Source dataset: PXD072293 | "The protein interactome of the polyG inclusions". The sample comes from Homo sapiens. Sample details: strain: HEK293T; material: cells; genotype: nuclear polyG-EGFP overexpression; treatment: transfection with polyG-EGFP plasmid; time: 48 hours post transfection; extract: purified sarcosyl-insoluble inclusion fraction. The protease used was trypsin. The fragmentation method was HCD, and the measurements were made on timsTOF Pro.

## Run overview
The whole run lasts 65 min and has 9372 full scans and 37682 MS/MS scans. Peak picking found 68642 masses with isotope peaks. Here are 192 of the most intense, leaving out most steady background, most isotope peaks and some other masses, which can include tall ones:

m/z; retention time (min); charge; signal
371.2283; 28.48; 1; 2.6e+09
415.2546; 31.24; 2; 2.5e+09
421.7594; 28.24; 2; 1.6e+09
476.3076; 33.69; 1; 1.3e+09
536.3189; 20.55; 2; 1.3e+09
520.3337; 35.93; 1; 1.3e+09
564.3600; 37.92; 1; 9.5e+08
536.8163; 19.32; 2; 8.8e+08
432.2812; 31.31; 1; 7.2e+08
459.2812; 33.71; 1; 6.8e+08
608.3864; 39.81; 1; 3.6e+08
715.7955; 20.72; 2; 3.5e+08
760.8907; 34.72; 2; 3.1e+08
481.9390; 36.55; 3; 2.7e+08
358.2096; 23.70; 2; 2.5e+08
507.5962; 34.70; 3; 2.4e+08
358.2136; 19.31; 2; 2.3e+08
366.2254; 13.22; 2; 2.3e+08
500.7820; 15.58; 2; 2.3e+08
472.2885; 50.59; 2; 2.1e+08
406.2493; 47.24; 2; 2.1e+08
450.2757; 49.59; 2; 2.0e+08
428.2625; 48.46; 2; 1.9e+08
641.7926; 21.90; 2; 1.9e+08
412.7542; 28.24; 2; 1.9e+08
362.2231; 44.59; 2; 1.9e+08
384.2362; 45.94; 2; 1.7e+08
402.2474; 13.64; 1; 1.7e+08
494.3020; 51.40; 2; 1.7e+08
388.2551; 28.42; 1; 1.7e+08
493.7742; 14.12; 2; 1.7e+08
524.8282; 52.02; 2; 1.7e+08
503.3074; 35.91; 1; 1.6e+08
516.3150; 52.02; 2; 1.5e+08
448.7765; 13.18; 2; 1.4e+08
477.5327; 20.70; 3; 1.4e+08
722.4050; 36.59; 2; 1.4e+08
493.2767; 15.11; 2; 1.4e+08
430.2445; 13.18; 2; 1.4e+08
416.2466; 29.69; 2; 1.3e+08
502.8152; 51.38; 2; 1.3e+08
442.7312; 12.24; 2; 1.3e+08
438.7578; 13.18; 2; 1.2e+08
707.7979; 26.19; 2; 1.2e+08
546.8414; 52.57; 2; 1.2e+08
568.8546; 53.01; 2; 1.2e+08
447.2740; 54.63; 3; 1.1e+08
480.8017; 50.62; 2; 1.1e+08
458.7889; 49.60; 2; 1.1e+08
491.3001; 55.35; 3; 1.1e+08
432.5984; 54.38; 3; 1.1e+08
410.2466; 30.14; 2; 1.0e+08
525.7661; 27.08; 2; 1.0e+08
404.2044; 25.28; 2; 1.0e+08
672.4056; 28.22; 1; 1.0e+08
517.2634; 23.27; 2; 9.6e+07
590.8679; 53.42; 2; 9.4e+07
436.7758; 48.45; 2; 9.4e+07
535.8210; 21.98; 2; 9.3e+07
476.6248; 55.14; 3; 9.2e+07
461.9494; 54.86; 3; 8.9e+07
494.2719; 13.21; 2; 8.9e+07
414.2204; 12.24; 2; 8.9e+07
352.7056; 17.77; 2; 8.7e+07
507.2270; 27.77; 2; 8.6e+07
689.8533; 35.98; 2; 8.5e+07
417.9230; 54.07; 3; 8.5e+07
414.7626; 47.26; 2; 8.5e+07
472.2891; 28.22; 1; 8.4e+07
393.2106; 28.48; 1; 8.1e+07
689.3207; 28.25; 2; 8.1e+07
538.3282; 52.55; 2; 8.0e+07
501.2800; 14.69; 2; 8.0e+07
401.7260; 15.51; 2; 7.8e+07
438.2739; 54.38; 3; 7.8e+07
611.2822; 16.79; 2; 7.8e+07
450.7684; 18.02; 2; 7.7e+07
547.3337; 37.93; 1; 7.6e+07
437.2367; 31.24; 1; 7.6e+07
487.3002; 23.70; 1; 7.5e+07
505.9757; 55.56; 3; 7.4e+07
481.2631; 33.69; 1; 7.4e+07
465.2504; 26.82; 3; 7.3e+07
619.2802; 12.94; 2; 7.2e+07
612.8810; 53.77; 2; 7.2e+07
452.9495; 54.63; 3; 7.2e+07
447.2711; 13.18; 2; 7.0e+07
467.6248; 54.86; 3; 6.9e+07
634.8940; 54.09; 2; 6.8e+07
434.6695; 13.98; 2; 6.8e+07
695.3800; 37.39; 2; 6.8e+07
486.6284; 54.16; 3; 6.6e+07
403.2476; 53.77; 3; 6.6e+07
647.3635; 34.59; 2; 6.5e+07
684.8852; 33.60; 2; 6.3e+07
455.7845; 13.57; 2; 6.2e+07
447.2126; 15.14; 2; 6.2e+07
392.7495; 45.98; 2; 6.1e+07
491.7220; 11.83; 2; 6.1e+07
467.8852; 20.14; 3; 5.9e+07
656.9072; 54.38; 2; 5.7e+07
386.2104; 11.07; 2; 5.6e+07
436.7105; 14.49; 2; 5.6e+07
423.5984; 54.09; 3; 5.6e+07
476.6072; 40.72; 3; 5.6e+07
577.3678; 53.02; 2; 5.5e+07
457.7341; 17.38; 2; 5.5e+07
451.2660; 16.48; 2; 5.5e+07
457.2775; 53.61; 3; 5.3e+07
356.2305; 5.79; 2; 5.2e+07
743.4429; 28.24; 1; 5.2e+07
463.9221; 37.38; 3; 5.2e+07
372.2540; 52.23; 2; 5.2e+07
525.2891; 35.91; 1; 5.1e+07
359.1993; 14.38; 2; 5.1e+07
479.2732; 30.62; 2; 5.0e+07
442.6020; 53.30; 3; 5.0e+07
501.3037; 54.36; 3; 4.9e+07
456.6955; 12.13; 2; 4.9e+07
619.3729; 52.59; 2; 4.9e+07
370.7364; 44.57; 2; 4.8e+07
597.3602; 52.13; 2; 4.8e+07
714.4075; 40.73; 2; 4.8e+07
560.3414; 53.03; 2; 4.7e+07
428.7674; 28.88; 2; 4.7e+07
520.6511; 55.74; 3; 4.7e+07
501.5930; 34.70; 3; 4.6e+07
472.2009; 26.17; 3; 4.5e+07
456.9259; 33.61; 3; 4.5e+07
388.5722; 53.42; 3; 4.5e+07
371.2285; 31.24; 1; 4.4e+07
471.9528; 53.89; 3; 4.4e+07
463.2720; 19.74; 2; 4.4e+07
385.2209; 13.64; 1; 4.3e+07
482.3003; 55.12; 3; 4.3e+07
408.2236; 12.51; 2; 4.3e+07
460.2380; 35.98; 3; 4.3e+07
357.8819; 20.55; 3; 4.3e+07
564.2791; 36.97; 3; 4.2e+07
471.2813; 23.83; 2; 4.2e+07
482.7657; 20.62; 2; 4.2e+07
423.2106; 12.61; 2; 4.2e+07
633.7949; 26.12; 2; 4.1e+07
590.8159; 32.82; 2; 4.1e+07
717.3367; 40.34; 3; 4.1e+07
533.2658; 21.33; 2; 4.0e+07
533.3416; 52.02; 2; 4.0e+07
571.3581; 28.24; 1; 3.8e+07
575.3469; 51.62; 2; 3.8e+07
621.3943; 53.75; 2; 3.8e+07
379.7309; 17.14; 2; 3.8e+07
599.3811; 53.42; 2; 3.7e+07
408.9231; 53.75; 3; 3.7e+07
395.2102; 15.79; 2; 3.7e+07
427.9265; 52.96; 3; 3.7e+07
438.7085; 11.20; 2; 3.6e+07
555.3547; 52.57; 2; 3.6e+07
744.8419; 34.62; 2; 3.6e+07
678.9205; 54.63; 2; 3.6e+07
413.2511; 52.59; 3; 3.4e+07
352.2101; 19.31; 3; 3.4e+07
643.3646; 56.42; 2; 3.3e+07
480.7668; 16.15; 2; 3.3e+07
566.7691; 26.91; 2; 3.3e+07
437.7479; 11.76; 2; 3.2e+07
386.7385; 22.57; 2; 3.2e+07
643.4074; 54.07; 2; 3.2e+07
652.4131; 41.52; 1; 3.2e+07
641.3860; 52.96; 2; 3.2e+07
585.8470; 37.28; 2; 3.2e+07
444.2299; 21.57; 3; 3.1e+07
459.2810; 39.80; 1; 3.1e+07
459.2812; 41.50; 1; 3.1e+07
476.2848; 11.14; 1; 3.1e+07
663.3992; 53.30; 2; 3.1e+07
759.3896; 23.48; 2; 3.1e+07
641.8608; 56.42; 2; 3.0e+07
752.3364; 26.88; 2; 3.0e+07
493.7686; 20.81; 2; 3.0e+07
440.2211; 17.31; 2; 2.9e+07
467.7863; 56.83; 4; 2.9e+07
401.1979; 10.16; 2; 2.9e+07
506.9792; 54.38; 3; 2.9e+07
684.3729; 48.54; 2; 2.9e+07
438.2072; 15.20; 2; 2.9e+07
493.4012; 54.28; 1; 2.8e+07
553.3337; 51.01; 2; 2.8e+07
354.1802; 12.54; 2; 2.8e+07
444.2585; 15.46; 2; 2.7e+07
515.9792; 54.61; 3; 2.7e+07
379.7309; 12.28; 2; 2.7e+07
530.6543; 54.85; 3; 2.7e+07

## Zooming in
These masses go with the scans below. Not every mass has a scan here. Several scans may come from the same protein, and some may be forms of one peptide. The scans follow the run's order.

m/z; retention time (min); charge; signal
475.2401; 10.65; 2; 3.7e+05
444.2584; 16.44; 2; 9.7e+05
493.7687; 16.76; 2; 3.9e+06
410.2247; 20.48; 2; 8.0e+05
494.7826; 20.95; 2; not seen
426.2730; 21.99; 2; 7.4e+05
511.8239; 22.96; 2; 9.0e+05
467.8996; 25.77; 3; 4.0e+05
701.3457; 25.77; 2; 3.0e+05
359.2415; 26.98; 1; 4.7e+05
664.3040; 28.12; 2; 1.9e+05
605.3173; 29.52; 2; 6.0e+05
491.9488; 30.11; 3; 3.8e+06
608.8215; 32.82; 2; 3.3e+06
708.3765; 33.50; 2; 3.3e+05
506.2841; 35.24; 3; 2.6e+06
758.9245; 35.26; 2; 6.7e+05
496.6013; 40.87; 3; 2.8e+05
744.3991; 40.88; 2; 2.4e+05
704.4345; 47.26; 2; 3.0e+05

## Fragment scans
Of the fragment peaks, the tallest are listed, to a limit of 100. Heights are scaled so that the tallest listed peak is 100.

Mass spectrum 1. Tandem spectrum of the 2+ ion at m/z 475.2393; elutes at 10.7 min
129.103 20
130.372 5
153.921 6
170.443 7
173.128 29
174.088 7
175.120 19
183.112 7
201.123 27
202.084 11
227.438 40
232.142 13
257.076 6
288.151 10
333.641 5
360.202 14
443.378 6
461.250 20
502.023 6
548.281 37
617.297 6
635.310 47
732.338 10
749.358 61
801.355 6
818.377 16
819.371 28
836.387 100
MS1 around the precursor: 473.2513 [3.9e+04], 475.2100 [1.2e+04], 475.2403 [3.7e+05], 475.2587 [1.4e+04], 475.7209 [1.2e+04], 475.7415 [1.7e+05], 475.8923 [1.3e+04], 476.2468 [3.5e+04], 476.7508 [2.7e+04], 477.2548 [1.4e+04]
Putative peptide: ISNSSTANR
Confidence: 99%
Fragment annotation:
| m/z | ion |
|---|---|
| 173.128 | a2 |
| 174.088 | internal-SN-CO |
| 175.120 | y1 |
| 183.112 | b2-H2O |
| 201.123 | b2 |
| 202.084 | internal-SN |
| 360.202 | y3 |
| 461.250 | y4 |
| 548.281 | y5 |
| 617.297 | y6-H2O |
| 635.310 | y6 |
| 732.338 | y7-NH3 |
| 749.358 | y7 |
| 818.377 | y8-H2O |
| 819.371 | y8-NH3 |
| 836.387 | y8 |

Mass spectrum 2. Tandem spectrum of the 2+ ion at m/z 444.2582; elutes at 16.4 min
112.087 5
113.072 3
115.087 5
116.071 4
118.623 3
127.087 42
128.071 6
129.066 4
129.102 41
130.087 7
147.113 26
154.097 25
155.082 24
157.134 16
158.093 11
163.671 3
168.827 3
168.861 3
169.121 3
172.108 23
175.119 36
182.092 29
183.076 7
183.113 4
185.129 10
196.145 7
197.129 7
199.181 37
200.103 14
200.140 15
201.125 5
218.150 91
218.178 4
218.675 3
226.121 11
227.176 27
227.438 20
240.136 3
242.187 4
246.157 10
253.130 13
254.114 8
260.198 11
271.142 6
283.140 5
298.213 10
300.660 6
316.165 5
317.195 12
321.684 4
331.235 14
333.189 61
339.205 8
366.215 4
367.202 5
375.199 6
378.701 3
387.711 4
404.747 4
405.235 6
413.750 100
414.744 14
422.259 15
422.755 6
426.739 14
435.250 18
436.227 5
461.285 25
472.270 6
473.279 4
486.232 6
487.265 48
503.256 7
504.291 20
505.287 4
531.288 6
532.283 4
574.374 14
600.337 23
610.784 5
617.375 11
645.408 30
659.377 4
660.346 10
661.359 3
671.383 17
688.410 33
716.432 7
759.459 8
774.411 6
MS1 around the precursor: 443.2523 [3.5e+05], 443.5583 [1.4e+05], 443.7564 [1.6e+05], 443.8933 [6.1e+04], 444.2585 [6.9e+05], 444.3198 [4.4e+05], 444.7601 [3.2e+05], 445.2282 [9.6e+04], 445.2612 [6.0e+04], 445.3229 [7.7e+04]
Putative peptide: QAALK[Carbamyl]SAR
Confidence: 90%
Fragment annotation:
| m/z | ion |
|---|---|
| 112.087 | Imm-R-NH3 |
| 158.093 | y1-NH3 |
| 172.108 | a2 |
| 175.119 | y1 |
| 182.092 | b2-H2O |
| 183.076 | b2-NH3 |
| 200.103 | b2 |
| 246.157 | y2 |
| 253.130 | b3-H2O |
| 254.114 | b3-NH3 |
| 271.142 | b3 |
| 316.165 | y3-NH3 |
| 321.684 | b6^2 |
| 333.189 | y3 |
| 366.215 | b4-H2O |
| 367.202 | b4-NH3 |
| 435.250 | p-H2O^2 |
| 487.265 | y4-NH3 |
| 504.291 | y4 |
| 617.375 | y5 |
| 671.383 | y6-NH3 |
| 688.410 | y6 |

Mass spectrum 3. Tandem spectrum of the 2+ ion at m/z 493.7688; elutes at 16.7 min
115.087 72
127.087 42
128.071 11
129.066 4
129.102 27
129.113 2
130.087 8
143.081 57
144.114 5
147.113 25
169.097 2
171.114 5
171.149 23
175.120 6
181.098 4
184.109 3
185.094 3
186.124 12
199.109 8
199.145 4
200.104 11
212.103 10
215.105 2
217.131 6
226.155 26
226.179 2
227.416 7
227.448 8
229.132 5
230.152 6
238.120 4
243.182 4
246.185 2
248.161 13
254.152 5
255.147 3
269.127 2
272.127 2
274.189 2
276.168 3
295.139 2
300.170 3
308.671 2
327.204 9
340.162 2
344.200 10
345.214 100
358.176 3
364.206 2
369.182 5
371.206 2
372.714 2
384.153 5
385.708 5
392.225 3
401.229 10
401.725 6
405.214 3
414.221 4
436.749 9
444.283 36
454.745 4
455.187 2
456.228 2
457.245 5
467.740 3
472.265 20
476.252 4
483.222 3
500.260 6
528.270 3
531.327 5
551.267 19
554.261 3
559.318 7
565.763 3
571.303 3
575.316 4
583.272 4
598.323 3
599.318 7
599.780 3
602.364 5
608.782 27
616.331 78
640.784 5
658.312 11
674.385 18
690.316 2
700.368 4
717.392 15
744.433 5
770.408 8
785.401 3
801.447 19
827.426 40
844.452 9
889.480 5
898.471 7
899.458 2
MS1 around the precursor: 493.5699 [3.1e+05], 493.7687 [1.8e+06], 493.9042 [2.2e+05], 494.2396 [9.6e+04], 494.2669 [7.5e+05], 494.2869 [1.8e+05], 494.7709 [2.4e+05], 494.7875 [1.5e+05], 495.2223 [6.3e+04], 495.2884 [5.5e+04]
Putative peptide: none found

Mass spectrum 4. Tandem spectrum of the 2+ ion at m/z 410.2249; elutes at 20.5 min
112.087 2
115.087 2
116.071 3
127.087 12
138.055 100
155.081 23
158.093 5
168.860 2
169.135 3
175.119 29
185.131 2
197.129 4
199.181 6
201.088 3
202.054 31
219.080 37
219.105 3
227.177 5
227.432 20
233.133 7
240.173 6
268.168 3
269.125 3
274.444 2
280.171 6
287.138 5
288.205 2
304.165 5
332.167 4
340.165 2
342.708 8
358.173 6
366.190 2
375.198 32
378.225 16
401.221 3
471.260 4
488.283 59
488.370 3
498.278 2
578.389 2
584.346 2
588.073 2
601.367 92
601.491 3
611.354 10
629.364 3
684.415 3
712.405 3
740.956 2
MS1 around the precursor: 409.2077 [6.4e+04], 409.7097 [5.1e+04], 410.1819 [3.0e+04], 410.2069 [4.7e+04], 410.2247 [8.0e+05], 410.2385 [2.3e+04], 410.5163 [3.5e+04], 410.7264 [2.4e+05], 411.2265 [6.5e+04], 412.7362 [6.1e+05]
Putative peptide: AM[Oxidation]IIAER
Confidence: 99%
Fragment annotation:
| m/z | ion |
|---|---|
| 112.087 | Imm-R-NH3 |
| 155.081 | b2-CH4SO |
| 158.093 | y1-NH3 |
| 175.119 | y1 |
| 199.181 | internal-II-CO |
| 201.088 | internal-AE |
| 219.080 | b2 |
| 227.177 | internal-II |
| 268.168 | b3-CH4SO |
| 287.138 | y2-NH3 |
| 304.165 | y2 |
| 332.167 | b3 |
| 358.173 | y3-NH3 |
| 366.190 | y6-NH3^2 |
| 375.198 | y3 |
| 378.225 | p-CH4SO^2 |
| 401.221 | p-H2O^2 |
| 471.260 | y4-NH3 |
| 488.283 | y4 |
| 498.278 | b5-H2O |
| 584.346 | y5-NH3 |
| 601.367 | y5 |

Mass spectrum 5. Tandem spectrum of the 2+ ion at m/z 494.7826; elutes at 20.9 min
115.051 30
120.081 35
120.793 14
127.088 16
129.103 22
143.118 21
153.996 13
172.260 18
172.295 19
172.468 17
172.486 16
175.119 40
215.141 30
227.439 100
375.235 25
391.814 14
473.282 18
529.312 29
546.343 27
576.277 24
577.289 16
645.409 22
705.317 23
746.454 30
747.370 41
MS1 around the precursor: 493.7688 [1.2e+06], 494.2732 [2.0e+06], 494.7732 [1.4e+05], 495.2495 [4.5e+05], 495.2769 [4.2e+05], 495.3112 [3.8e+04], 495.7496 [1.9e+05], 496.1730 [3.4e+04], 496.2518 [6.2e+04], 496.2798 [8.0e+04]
Putative peptide: GGQTVK[Carbamyl]SLR
Confidence: 90%
Fragment annotation:
| m/z | ion |
|---|---|
| 115.051 | b2 |
| 175.119 | y1 |
| 375.235 | y3 |
| 529.312 | y4-NH3 |
| 546.343 | y4 |
| 645.409 | y5 |
| 746.454 | y6 |

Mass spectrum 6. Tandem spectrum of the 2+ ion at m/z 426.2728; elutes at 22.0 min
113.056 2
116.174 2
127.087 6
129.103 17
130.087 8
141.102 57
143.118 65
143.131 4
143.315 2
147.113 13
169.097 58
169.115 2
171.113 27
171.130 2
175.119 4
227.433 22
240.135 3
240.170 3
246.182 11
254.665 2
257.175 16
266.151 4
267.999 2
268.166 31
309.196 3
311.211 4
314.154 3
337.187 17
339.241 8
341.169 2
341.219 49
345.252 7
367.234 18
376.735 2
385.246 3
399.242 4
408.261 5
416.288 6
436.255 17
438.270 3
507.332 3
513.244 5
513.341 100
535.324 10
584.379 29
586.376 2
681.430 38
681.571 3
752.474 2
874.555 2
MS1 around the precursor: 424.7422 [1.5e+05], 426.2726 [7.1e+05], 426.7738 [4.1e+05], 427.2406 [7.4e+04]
Putative peptide: VAPAPAVVK
Confidence: 99%
Fragment annotation:
| m/z | ion |
|---|---|
| 129.103 | y1-H2O |
| 130.087 | y1-NH3 |
| 141.102 | internal-AP-CO |
| 143.118 | a2 |
| 147.113 | y1 |
| 169.097 | internal-AP |
| 171.113 | b2 |
| 240.135 | internal-APA |
| 240.170 | a3 |
| 246.182 | y2 |
| 257.175 | y5^2 |
| 266.151 | internal-PAP |
| 268.166 | b3 |
| 337.187 | internal-APAP |
| 341.219 | y7^2 |
| 345.252 | y3 |
| 367.234 | internal-PAVV |
| 376.735 | y8^2 |
| 408.261 | a5 |
| 416.288 | y4 |
| 436.255 | b5 |
| 513.341 | y5 |
| 535.324 | internal-PAPAVV |
| 584.379 | y6 |
| 681.430 | y7 |
| 752.474 | y8 |

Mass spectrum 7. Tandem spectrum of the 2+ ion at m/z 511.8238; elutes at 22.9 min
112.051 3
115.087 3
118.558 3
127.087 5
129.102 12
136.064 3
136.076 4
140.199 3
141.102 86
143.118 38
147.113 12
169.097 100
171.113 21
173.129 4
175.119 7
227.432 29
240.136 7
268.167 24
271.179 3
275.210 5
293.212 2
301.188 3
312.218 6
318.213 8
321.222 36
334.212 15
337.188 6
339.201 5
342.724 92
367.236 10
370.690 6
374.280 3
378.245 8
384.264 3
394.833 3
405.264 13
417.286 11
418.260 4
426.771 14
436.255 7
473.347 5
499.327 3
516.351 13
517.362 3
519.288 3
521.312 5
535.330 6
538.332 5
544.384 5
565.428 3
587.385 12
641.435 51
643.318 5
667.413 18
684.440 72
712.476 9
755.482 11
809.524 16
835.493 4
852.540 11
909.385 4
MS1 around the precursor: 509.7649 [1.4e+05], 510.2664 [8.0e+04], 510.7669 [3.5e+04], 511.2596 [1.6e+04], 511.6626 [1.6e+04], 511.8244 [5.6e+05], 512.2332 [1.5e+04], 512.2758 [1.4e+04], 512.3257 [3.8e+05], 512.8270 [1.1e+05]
Compared with scan 6, the neutral mass is about 171.10 Da heavier. Recurring here: scan 6's b2, b3, b5 and y1. Moved by the same mass, divided by the ion's charge: scan 6's y2 to 417.286 (y3 here), y3 to 516.351 (y4 here), y4 to 587.385 (y5 here), y5 to 684.440 (y6 here), y5^2 to 342.724 (y6^2 here).
Putative peptide: VAPAPAVVK[Carbamyl]K
Confidence: 90%
Fragment annotation:
| m/z | ion |
|---|---|
| 129.102 | y1-H2O |
| 141.102 | internal-AP-CO |
| 143.118 | a2 |
| 147.113 | y1 |
| 169.097 | internal-AP |
| 171.113 | b2 |
| 240.136 | internal-APA |
| 268.167 | b3 |
| 271.179 | internal-VK[Carbamyl] |
| 301.188 | y2-NH3 |
| 318.213 | y2 |
| 334.212 | y6-NH3^2 |
| 337.188 | internal-APAP |
| 339.201 | b4 |
| 342.724 | y6^2 |
| 367.236 | internal-PAVV |
| 378.245 | y7^2 |
| 417.286 | y3 |
| 418.260 | y8-NH3^2 |
| 426.771 | y8^2 |
| 436.255 | b5 |
| 499.327 | y4-NH3 |
| 516.351 | y4 |
| 538.332 | internal-PAVVK[Carbamyl] |
| 587.385 | y5 |
| 667.413 | y6-NH3 |
| 684.440 | y6 |
| 755.482 | y7 |
| 835.493 | y8-NH3 |
| 852.540 | y8 |

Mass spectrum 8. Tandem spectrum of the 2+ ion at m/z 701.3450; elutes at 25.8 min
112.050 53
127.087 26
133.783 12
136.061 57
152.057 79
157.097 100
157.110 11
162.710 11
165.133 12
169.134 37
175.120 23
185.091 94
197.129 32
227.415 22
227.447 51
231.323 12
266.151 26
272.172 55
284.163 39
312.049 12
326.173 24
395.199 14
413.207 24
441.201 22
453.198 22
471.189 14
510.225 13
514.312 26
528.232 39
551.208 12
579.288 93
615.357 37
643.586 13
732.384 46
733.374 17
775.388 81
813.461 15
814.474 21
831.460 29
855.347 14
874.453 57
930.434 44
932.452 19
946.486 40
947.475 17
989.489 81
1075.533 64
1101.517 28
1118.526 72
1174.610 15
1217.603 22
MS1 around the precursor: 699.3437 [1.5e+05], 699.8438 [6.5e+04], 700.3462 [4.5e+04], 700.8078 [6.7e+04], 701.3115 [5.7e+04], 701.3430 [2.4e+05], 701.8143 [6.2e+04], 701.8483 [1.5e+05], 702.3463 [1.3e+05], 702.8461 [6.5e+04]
Putative peptide: SPVEDVC[Carbamidomethyl]TAK[Carbamyl]PR
Confidence: 90%
Fragment annotation:
| m/z | ion |
|---|---|
| 157.097 | a2 |
| 157.110 | y1-H2O |
| 169.134 | internal-PV-CO |
| 175.120 | y1 |
| 185.091 | b2 |
| 197.129 | internal-PV |
| 266.151 | b3-H2O |
| 272.172 | y2 |
| 284.163 | b3 |
| 326.173 | internal-PVE |
| 395.199 | b4-H2O |
| 413.207 | b4 |
| 441.201 | internal-PVED |
| 510.225 | b5-H2O |
| 514.312 | y4 |
| 528.232 | b5 |
| 615.357 | y5 |
| 775.388 | y6 |
| 874.453 | y7 |
| 989.489 | y8 |
| 1101.517 | y9-NH3 |
| 1118.526 | y9 |
| 1217.603 | y10 |

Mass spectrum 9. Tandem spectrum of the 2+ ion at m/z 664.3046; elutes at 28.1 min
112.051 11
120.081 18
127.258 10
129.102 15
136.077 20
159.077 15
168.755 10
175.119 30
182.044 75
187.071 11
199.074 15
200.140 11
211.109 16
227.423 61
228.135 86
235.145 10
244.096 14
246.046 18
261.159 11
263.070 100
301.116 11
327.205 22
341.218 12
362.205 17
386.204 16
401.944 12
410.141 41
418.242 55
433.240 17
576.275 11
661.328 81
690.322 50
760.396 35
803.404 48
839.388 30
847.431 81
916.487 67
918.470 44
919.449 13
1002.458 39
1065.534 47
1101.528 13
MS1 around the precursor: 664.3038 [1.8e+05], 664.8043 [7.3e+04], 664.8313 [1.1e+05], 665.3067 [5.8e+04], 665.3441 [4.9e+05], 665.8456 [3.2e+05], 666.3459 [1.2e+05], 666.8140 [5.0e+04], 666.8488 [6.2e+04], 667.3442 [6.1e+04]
Putative peptide: DM[Oxidation]FASVGADGSVR
Confidence: 99%
Fragment annotation:
| m/z | ion |
|---|---|
| 120.081 | Imm-F |
| 159.077 | internal-AS |
| 175.119 | y1 |
| 187.071 | internal-AD |
| 263.070 | b2 |
| 301.116 | internal-GADG |
| 410.141 | b3 |
| 418.242 | y4 |
| 661.328 | y7 |
| 760.396 | y8 |
| 847.431 | y9 |
| 918.470 | y10 |
| 1065.534 | y11 |
Probable second peptide in the scan: INVYYNEATGGK (2+), giving b2 228.135, b3 327.205, y4 362.205, y5 433.240, y8 839.388, y9 1002.458, y10 1101.528

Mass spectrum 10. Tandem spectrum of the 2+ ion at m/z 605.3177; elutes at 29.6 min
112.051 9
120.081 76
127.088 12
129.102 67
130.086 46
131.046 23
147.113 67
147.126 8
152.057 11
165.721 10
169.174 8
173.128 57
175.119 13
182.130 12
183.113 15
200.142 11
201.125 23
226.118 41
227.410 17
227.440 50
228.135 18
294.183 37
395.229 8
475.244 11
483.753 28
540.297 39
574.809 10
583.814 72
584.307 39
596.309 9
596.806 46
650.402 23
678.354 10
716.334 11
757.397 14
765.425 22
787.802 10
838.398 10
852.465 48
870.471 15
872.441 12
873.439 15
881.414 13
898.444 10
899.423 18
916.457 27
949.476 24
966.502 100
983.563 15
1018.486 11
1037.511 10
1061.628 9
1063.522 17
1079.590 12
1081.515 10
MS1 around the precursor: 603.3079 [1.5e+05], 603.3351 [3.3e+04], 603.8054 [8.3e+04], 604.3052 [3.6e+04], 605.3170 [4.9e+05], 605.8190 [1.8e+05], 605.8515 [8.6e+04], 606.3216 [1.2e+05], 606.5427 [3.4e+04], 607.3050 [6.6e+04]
Putative peptide: [Carbamyl]-SLNSDRVTFK
Confidence: 90%
Fragment annotation:
| m/z | ion |
|---|---|
| 120.081 | Imm-F |
| 129.102 | y1-H2O |
| 130.086 | y1-NH3 |
| 131.046 | b1 |
| 147.113 | y1 |
| 173.128 | internal-VT-CO |
| 183.113 | internal-VT-H2O |
| 200.142 | internal-LN-CO |
| 201.125 | internal-VT |
| 226.118 | b2-H2O |
| 228.135 | internal-LN |
| 294.183 | y2 |
| 395.229 | y3 |
| 475.244 | y8-NH3^2 |
| 483.753 | y8^2 |
| 540.297 | y9^2 |
| 596.309 | p-H2O^2 |
| 596.806 | p-NH3^2 |
| 650.402 | y5 |
| 716.334 | b6 |
| 765.425 | y6 |
| 852.465 | y7 |
| 898.444 | b8-H2O |
| 899.423 | b8-NH3 |
| 916.457 | b8 |
| 949.476 | y8-NH3 |
| 966.502 | y8 |
| 1063.522 | b9 |
| 1079.590 | y9 |

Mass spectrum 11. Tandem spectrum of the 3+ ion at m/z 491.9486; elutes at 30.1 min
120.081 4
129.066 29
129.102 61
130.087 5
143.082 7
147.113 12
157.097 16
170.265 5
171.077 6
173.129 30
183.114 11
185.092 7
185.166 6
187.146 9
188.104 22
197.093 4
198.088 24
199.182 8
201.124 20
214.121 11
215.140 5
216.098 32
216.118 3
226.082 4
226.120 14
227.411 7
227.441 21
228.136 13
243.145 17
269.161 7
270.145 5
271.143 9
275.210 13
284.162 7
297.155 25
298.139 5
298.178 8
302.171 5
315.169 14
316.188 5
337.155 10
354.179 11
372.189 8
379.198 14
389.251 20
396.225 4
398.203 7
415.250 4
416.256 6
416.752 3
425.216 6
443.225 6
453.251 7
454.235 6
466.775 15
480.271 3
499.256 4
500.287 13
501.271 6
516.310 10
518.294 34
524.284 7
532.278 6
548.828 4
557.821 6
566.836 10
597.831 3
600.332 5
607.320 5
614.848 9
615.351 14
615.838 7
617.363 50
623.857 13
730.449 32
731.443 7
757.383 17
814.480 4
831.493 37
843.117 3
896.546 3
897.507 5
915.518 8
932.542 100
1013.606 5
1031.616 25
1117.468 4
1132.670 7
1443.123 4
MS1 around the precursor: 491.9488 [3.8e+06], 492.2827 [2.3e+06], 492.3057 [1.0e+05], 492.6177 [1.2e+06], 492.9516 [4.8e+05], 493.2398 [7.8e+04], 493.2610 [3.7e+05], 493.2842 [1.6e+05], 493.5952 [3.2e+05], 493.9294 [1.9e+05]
Putative peptide: AGVNTVTTLVENKK
Confidence: 99%
Fragment annotation:
| m/z | ion |
|---|---|
| 129.066 | b2 |
| 129.102 | y1-H2O |
| 130.087 | y1-NH3 |
| 147.113 | y1 |
| 157.097 | internal-GV |
| 173.129 | internal-TV-CO |
| 183.114 | internal-TV-H2O |
| 187.146 | internal-TL-CO |
| 188.104 | internal-NT-CO |
| 198.088 | internal-NT-H2O |
| 201.124 | internal-TV |
| 214.121 | internal-VN |
| 215.140 | internal-TL |
| 216.098 | internal-NT |
| 228.136 | b3 |
| 243.145 | internal-NK |
| 271.143 | internal-GVN |
| 275.210 | y2 |
| 284.162 | internal-TVT-H2O |
| 297.155 | internal-VNT-H2O |
| 298.178 | internal-TTL-H2O |
| 302.171 | internal-TVT |
| 315.169 | internal-VNT |
| 316.188 | internal-TTL |
| 354.179 | internal-ENK-H2O |
| 372.189 | internal-ENK |
| 389.251 | y3 |
| 416.256 | y7^2 |
| 425.216 | b5-H2O |
| 443.225 | b5 |
| 466.775 | y8^2 |
| 500.287 | y4-H2O |
| 501.271 | y4-NH3 |
| 516.310 | y9^2 |
| 518.294 | y4 |
| 524.284 | b6-H2O |
| 557.821 | y10-H2O^2 |
| 566.836 | y10^2 |
| 600.332 | y5-NH3 |
| 614.848 | y11-H2O^2 |
| 615.351 | y11-NH3^2 |
| 617.363 | y5 |
| 623.857 | y11^2 |
| 730.449 | y6 |
| 814.480 | y7-NH3 |
| 831.493 | y7 |
| 915.518 | y8-NH3 |
| 932.542 | y8 |
| 1013.606 | y9-H2O |
| 1031.616 | y9 |
| 1132.670 | y10 |

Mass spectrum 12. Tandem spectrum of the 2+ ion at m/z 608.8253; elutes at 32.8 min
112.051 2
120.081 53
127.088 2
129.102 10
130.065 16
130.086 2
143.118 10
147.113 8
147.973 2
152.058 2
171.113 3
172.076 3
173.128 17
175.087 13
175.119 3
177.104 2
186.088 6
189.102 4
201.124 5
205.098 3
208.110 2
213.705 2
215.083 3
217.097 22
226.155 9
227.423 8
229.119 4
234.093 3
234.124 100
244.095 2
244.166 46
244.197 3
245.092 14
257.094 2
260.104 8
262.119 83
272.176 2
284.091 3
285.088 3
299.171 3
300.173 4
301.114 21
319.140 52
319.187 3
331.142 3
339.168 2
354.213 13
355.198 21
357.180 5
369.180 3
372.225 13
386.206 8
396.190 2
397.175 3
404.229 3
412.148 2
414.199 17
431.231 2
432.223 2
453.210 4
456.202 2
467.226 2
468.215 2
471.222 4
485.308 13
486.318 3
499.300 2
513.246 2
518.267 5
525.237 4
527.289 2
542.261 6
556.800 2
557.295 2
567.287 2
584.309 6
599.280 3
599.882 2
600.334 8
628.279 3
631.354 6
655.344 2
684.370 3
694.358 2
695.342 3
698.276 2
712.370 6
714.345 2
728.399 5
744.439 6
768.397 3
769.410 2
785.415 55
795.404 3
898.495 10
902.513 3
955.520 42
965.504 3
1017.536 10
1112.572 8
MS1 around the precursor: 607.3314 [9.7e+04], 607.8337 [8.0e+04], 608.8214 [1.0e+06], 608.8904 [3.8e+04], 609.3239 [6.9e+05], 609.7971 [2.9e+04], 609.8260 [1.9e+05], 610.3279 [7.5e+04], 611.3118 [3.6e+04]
Putative peptide: NFGIGQDIQPK
Confidence: 90%
Fragment annotation:
| m/z | ion |
|---|---|
| 120.081 | Imm-F |
| 129.102 | y1-H2O |
| 130.086 | y1-NH3 |
| 143.118 | internal-GI-CO |
| 147.113 | y1 |
| 171.113 | internal-GI |
| 177.104 | internal-FG-CO |
| 186.088 | internal-GQ |
| 201.124 | internal-DI-CO |
| 205.098 | internal-FG |
| 226.155 | y2-H2O |
| 229.119 | internal-DI |
| 234.124 | a2 |
| 244.095 | internal-QD |
| 244.166 | y2 |
| 245.092 | b2-NH3 |
| 262.119 | b2 |
| 299.171 | internal-IGQ |
| 301.114 | internal-GQD |
| 319.140 | b3 |
| 354.213 | y3-H2O |
| 355.198 | y3-NH3 |
| 357.180 | internal-QDI |
| 372.225 | y3 |
| 404.229 | a4 |
| 414.199 | internal-IGQD |
| 432.223 | b4 |
| 485.308 | y4 |
| 600.334 | y5 |
| 728.399 | y6 |
| 785.415 | y7 |
| 898.495 | y8 |
| 955.520 | y9 |

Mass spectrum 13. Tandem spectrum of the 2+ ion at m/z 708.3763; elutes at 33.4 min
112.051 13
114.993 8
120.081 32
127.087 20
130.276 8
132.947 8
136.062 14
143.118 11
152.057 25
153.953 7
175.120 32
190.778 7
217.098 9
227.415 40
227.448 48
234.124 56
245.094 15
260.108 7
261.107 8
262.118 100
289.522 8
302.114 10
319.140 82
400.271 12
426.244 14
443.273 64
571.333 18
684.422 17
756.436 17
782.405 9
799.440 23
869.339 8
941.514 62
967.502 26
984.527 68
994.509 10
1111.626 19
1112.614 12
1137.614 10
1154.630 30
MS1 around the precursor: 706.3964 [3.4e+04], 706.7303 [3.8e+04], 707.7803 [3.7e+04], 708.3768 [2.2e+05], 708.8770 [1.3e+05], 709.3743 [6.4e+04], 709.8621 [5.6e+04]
Compared with scan 12, the neutral mass is about 199.10 Da heavier. Recurring here: that scan's b2 and b3. Shifted by that mass: that scan's y2 to 443.273 (y3 here), y3 to 571.333 (y4 here), y4 to 684.422 (y5 here), y5 to 799.440 (y6 here), y7 to 984.527 (y8 here).
Putative peptide: NFGIGQDIQPK[Carbamyl]R
Confidence: 90%
Fragment annotation:
| m/z | ion |
|---|---|
| 120.081 | Imm-F |
| 175.120 | y1 |
| 234.124 | a2 |
| 245.094 | b2-NH3 |
| 262.118 | b2 |
| 302.114 | b3-NH3 |
| 319.140 | b3 |
| 426.244 | y3-NH3 |
| 443.273 | y3 |
| 571.333 | y4 |
| 684.422 | y5 |
| 799.440 | y6 |
| 967.502 | y8-NH3 |
| 984.527 | y8 |
| 1137.614 | y10-NH3 |
| 1154.630 | y10 |

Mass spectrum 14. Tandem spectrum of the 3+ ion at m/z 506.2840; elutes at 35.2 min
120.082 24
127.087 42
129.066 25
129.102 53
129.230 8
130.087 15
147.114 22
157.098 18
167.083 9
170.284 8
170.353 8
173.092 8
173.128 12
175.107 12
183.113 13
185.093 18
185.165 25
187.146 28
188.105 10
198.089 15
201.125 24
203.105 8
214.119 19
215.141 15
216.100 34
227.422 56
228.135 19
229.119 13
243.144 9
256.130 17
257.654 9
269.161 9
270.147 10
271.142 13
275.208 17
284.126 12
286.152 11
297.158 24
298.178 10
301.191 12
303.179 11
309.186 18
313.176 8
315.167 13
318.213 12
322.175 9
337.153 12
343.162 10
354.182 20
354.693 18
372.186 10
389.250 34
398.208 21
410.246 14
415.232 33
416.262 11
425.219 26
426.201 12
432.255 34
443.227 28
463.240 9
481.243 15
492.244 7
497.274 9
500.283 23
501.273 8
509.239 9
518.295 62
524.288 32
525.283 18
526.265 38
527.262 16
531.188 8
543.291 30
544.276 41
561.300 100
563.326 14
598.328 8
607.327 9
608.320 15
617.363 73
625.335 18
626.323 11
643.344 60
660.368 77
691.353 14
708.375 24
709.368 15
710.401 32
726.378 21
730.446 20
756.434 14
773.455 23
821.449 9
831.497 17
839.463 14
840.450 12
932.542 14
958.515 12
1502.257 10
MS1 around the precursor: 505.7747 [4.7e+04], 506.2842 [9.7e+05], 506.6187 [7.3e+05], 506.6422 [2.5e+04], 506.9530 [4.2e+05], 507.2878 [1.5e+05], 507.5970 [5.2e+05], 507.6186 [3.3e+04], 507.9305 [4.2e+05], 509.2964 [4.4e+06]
Putative peptide: not identified

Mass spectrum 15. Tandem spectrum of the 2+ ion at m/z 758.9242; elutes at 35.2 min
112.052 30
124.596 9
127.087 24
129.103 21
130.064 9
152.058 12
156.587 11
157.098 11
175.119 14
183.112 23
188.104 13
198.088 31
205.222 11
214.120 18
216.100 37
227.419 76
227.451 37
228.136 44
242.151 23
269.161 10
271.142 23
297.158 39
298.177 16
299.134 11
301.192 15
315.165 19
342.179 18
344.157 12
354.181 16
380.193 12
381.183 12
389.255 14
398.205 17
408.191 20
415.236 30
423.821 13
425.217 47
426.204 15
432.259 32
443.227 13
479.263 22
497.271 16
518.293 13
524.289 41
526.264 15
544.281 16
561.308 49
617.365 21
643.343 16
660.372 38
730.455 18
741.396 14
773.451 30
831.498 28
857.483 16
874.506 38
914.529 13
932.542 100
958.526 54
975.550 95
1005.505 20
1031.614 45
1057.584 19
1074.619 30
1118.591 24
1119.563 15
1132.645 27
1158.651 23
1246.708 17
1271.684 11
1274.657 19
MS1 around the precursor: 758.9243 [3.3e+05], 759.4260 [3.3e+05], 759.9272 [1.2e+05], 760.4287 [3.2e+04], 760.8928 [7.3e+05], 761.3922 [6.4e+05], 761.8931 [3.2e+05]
Relative to scan 11, the neutral mass is about 43.01 Da heavier. Recurring here: that scan's b3 and b5. Moved by the same mass: scan 11's y3 to 432.259, y4 to 561.308, y5 to 660.372, y6 to 773.451, y7 to 874.506.
Putative peptide: AGVNTVTTLVENK[Carbamyl]K
Confidence: 80%
Competing matches: AGVNTVTTLVENKK[Carbamyl] (confidence 5%)
Fragment annotation for the leading candidate:
| m/z | ion |
|---|---|
| 129.103 | y1-H2O |
| 157.098 | internal-GV |
| 188.104 | internal-NT-CO |
| 198.088 | internal-NT-H2O |
| 214.120 | internal-VN |
| 216.100 | internal-NT |
| 228.136 | b3 |
| 271.142 | internal-GVN |
| 297.158 | internal-VNT-H2O |
| 301.192 | y2-NH3 |
| 315.165 | internal-VNT |
| 342.179 | b4 |
| 415.236 | y3-NH3 |
| 425.217 | b5-H2O |
| 426.204 | b5-NH3 |
| 432.259 | y3 |
| 443.227 | b5 |
| 524.289 | b6-H2O |
| 544.281 | y4-NH3 |
| 561.308 | y4 |
| 643.343 | b7 |
| 660.372 | y5 |
| 773.451 | y6 |
| 857.483 | b9 |
| 874.506 | y7 |
| 958.526 | y8-NH3 |
| 975.550 | y8 |
| 1057.584 | y9-NH3 |
| 1074.619 | y9 |
| 1158.651 | y10-NH3 |

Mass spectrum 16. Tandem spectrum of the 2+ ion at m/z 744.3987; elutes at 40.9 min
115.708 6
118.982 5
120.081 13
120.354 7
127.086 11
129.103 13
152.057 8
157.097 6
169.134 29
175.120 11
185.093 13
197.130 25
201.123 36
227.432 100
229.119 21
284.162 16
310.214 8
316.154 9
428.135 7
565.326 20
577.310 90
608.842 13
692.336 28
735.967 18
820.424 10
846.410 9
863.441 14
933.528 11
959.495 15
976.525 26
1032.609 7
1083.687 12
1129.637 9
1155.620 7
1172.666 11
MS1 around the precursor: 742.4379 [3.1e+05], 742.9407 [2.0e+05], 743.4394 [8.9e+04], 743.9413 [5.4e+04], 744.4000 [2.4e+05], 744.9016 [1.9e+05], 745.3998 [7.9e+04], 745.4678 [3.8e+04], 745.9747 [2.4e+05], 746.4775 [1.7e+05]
Putative peptide: DISPVLK[Carbamyl]DPASFR
Confidence: 90%
Fragment annotation:
| m/z | ion |
|---|---|
| 120.081 | Imm-F |
| 157.097 | internal-SP-CO |
| 169.134 | internal-PV-CO |
| 175.120 | y1 |
| 185.093 | internal-SP |
| 197.130 | internal-PV |
| 201.123 | a2 |
| 229.119 | b2 |
| 284.162 | internal-SPV |
| 310.214 | internal-PVL |
| 316.154 | b3 |
| 577.310 | y5 |
| 692.336 | y6 |
| 846.410 | y7-NH3 |
| 863.441 | y7 |
| 959.495 | y8-NH3 |
| 976.525 | y8 |
| 1155.620 | y10-NH3 |

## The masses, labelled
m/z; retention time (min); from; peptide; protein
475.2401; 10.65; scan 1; ISNSSTANR; GTF3C1
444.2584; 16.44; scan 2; QAALK[Carbamyl]SAR; COLGALT1
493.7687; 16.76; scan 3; unknown; -
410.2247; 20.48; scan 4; AM[Oxidation]IIAER; MRPS34
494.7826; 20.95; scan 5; GGQTVK[Carbamyl]SLR; PKP2
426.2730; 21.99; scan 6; VAPAPAVVK; RPL7A
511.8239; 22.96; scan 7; VAPAPAVVK[Carbamyl]K; RPL7A
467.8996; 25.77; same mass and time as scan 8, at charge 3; SPVEDVC[Carbamidomethyl]TAK[Carbamyl]PR; SERPINC1 of Bos taurus, a contaminant
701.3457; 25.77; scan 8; SPVEDVC[Carbamidomethyl]TAK[Carbamyl]PR; SERPINC1 of Bos taurus, a contaminant
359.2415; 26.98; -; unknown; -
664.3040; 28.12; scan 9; DM[Oxidation]FASVGADGSVR; DCAF7
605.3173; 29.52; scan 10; [Carbamyl]-SLNSDRVTFK; SERPINC1 of Bos taurus, a contaminant
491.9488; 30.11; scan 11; AGVNTVTTLVENKK; RPL7A
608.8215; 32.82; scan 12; NFGIGQDIQPK; RPL7A
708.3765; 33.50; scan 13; NFGIGQDIQPK[Carbamyl]R; RPL7A
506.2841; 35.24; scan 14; unknown; -
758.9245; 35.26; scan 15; AGVNTVTTLVENK[Carbamyl]K (site uncertain); RPL7A
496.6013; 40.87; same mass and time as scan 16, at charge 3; DISPVLK[Carbamyl]DPASFR; APRT
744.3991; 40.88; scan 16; DISPVLK[Carbamyl]DPASFR; APRT
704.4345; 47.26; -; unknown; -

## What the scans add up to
- Scans 6, 7, 11, 12, 13 and 15: 5 peptides of Large ribosomal subunit protein eL8 (RPL7A, P62424). These scans cover residues 12-21, 38-49 and 138-151 of its 266 residues.
- Scans 8 and 10: 2 peptides of Antithrombin-III (SERPINC1, P41361, Bos taurus), a common contaminant. These scans cover residues 35-46 and 427-436 of its 465 residues.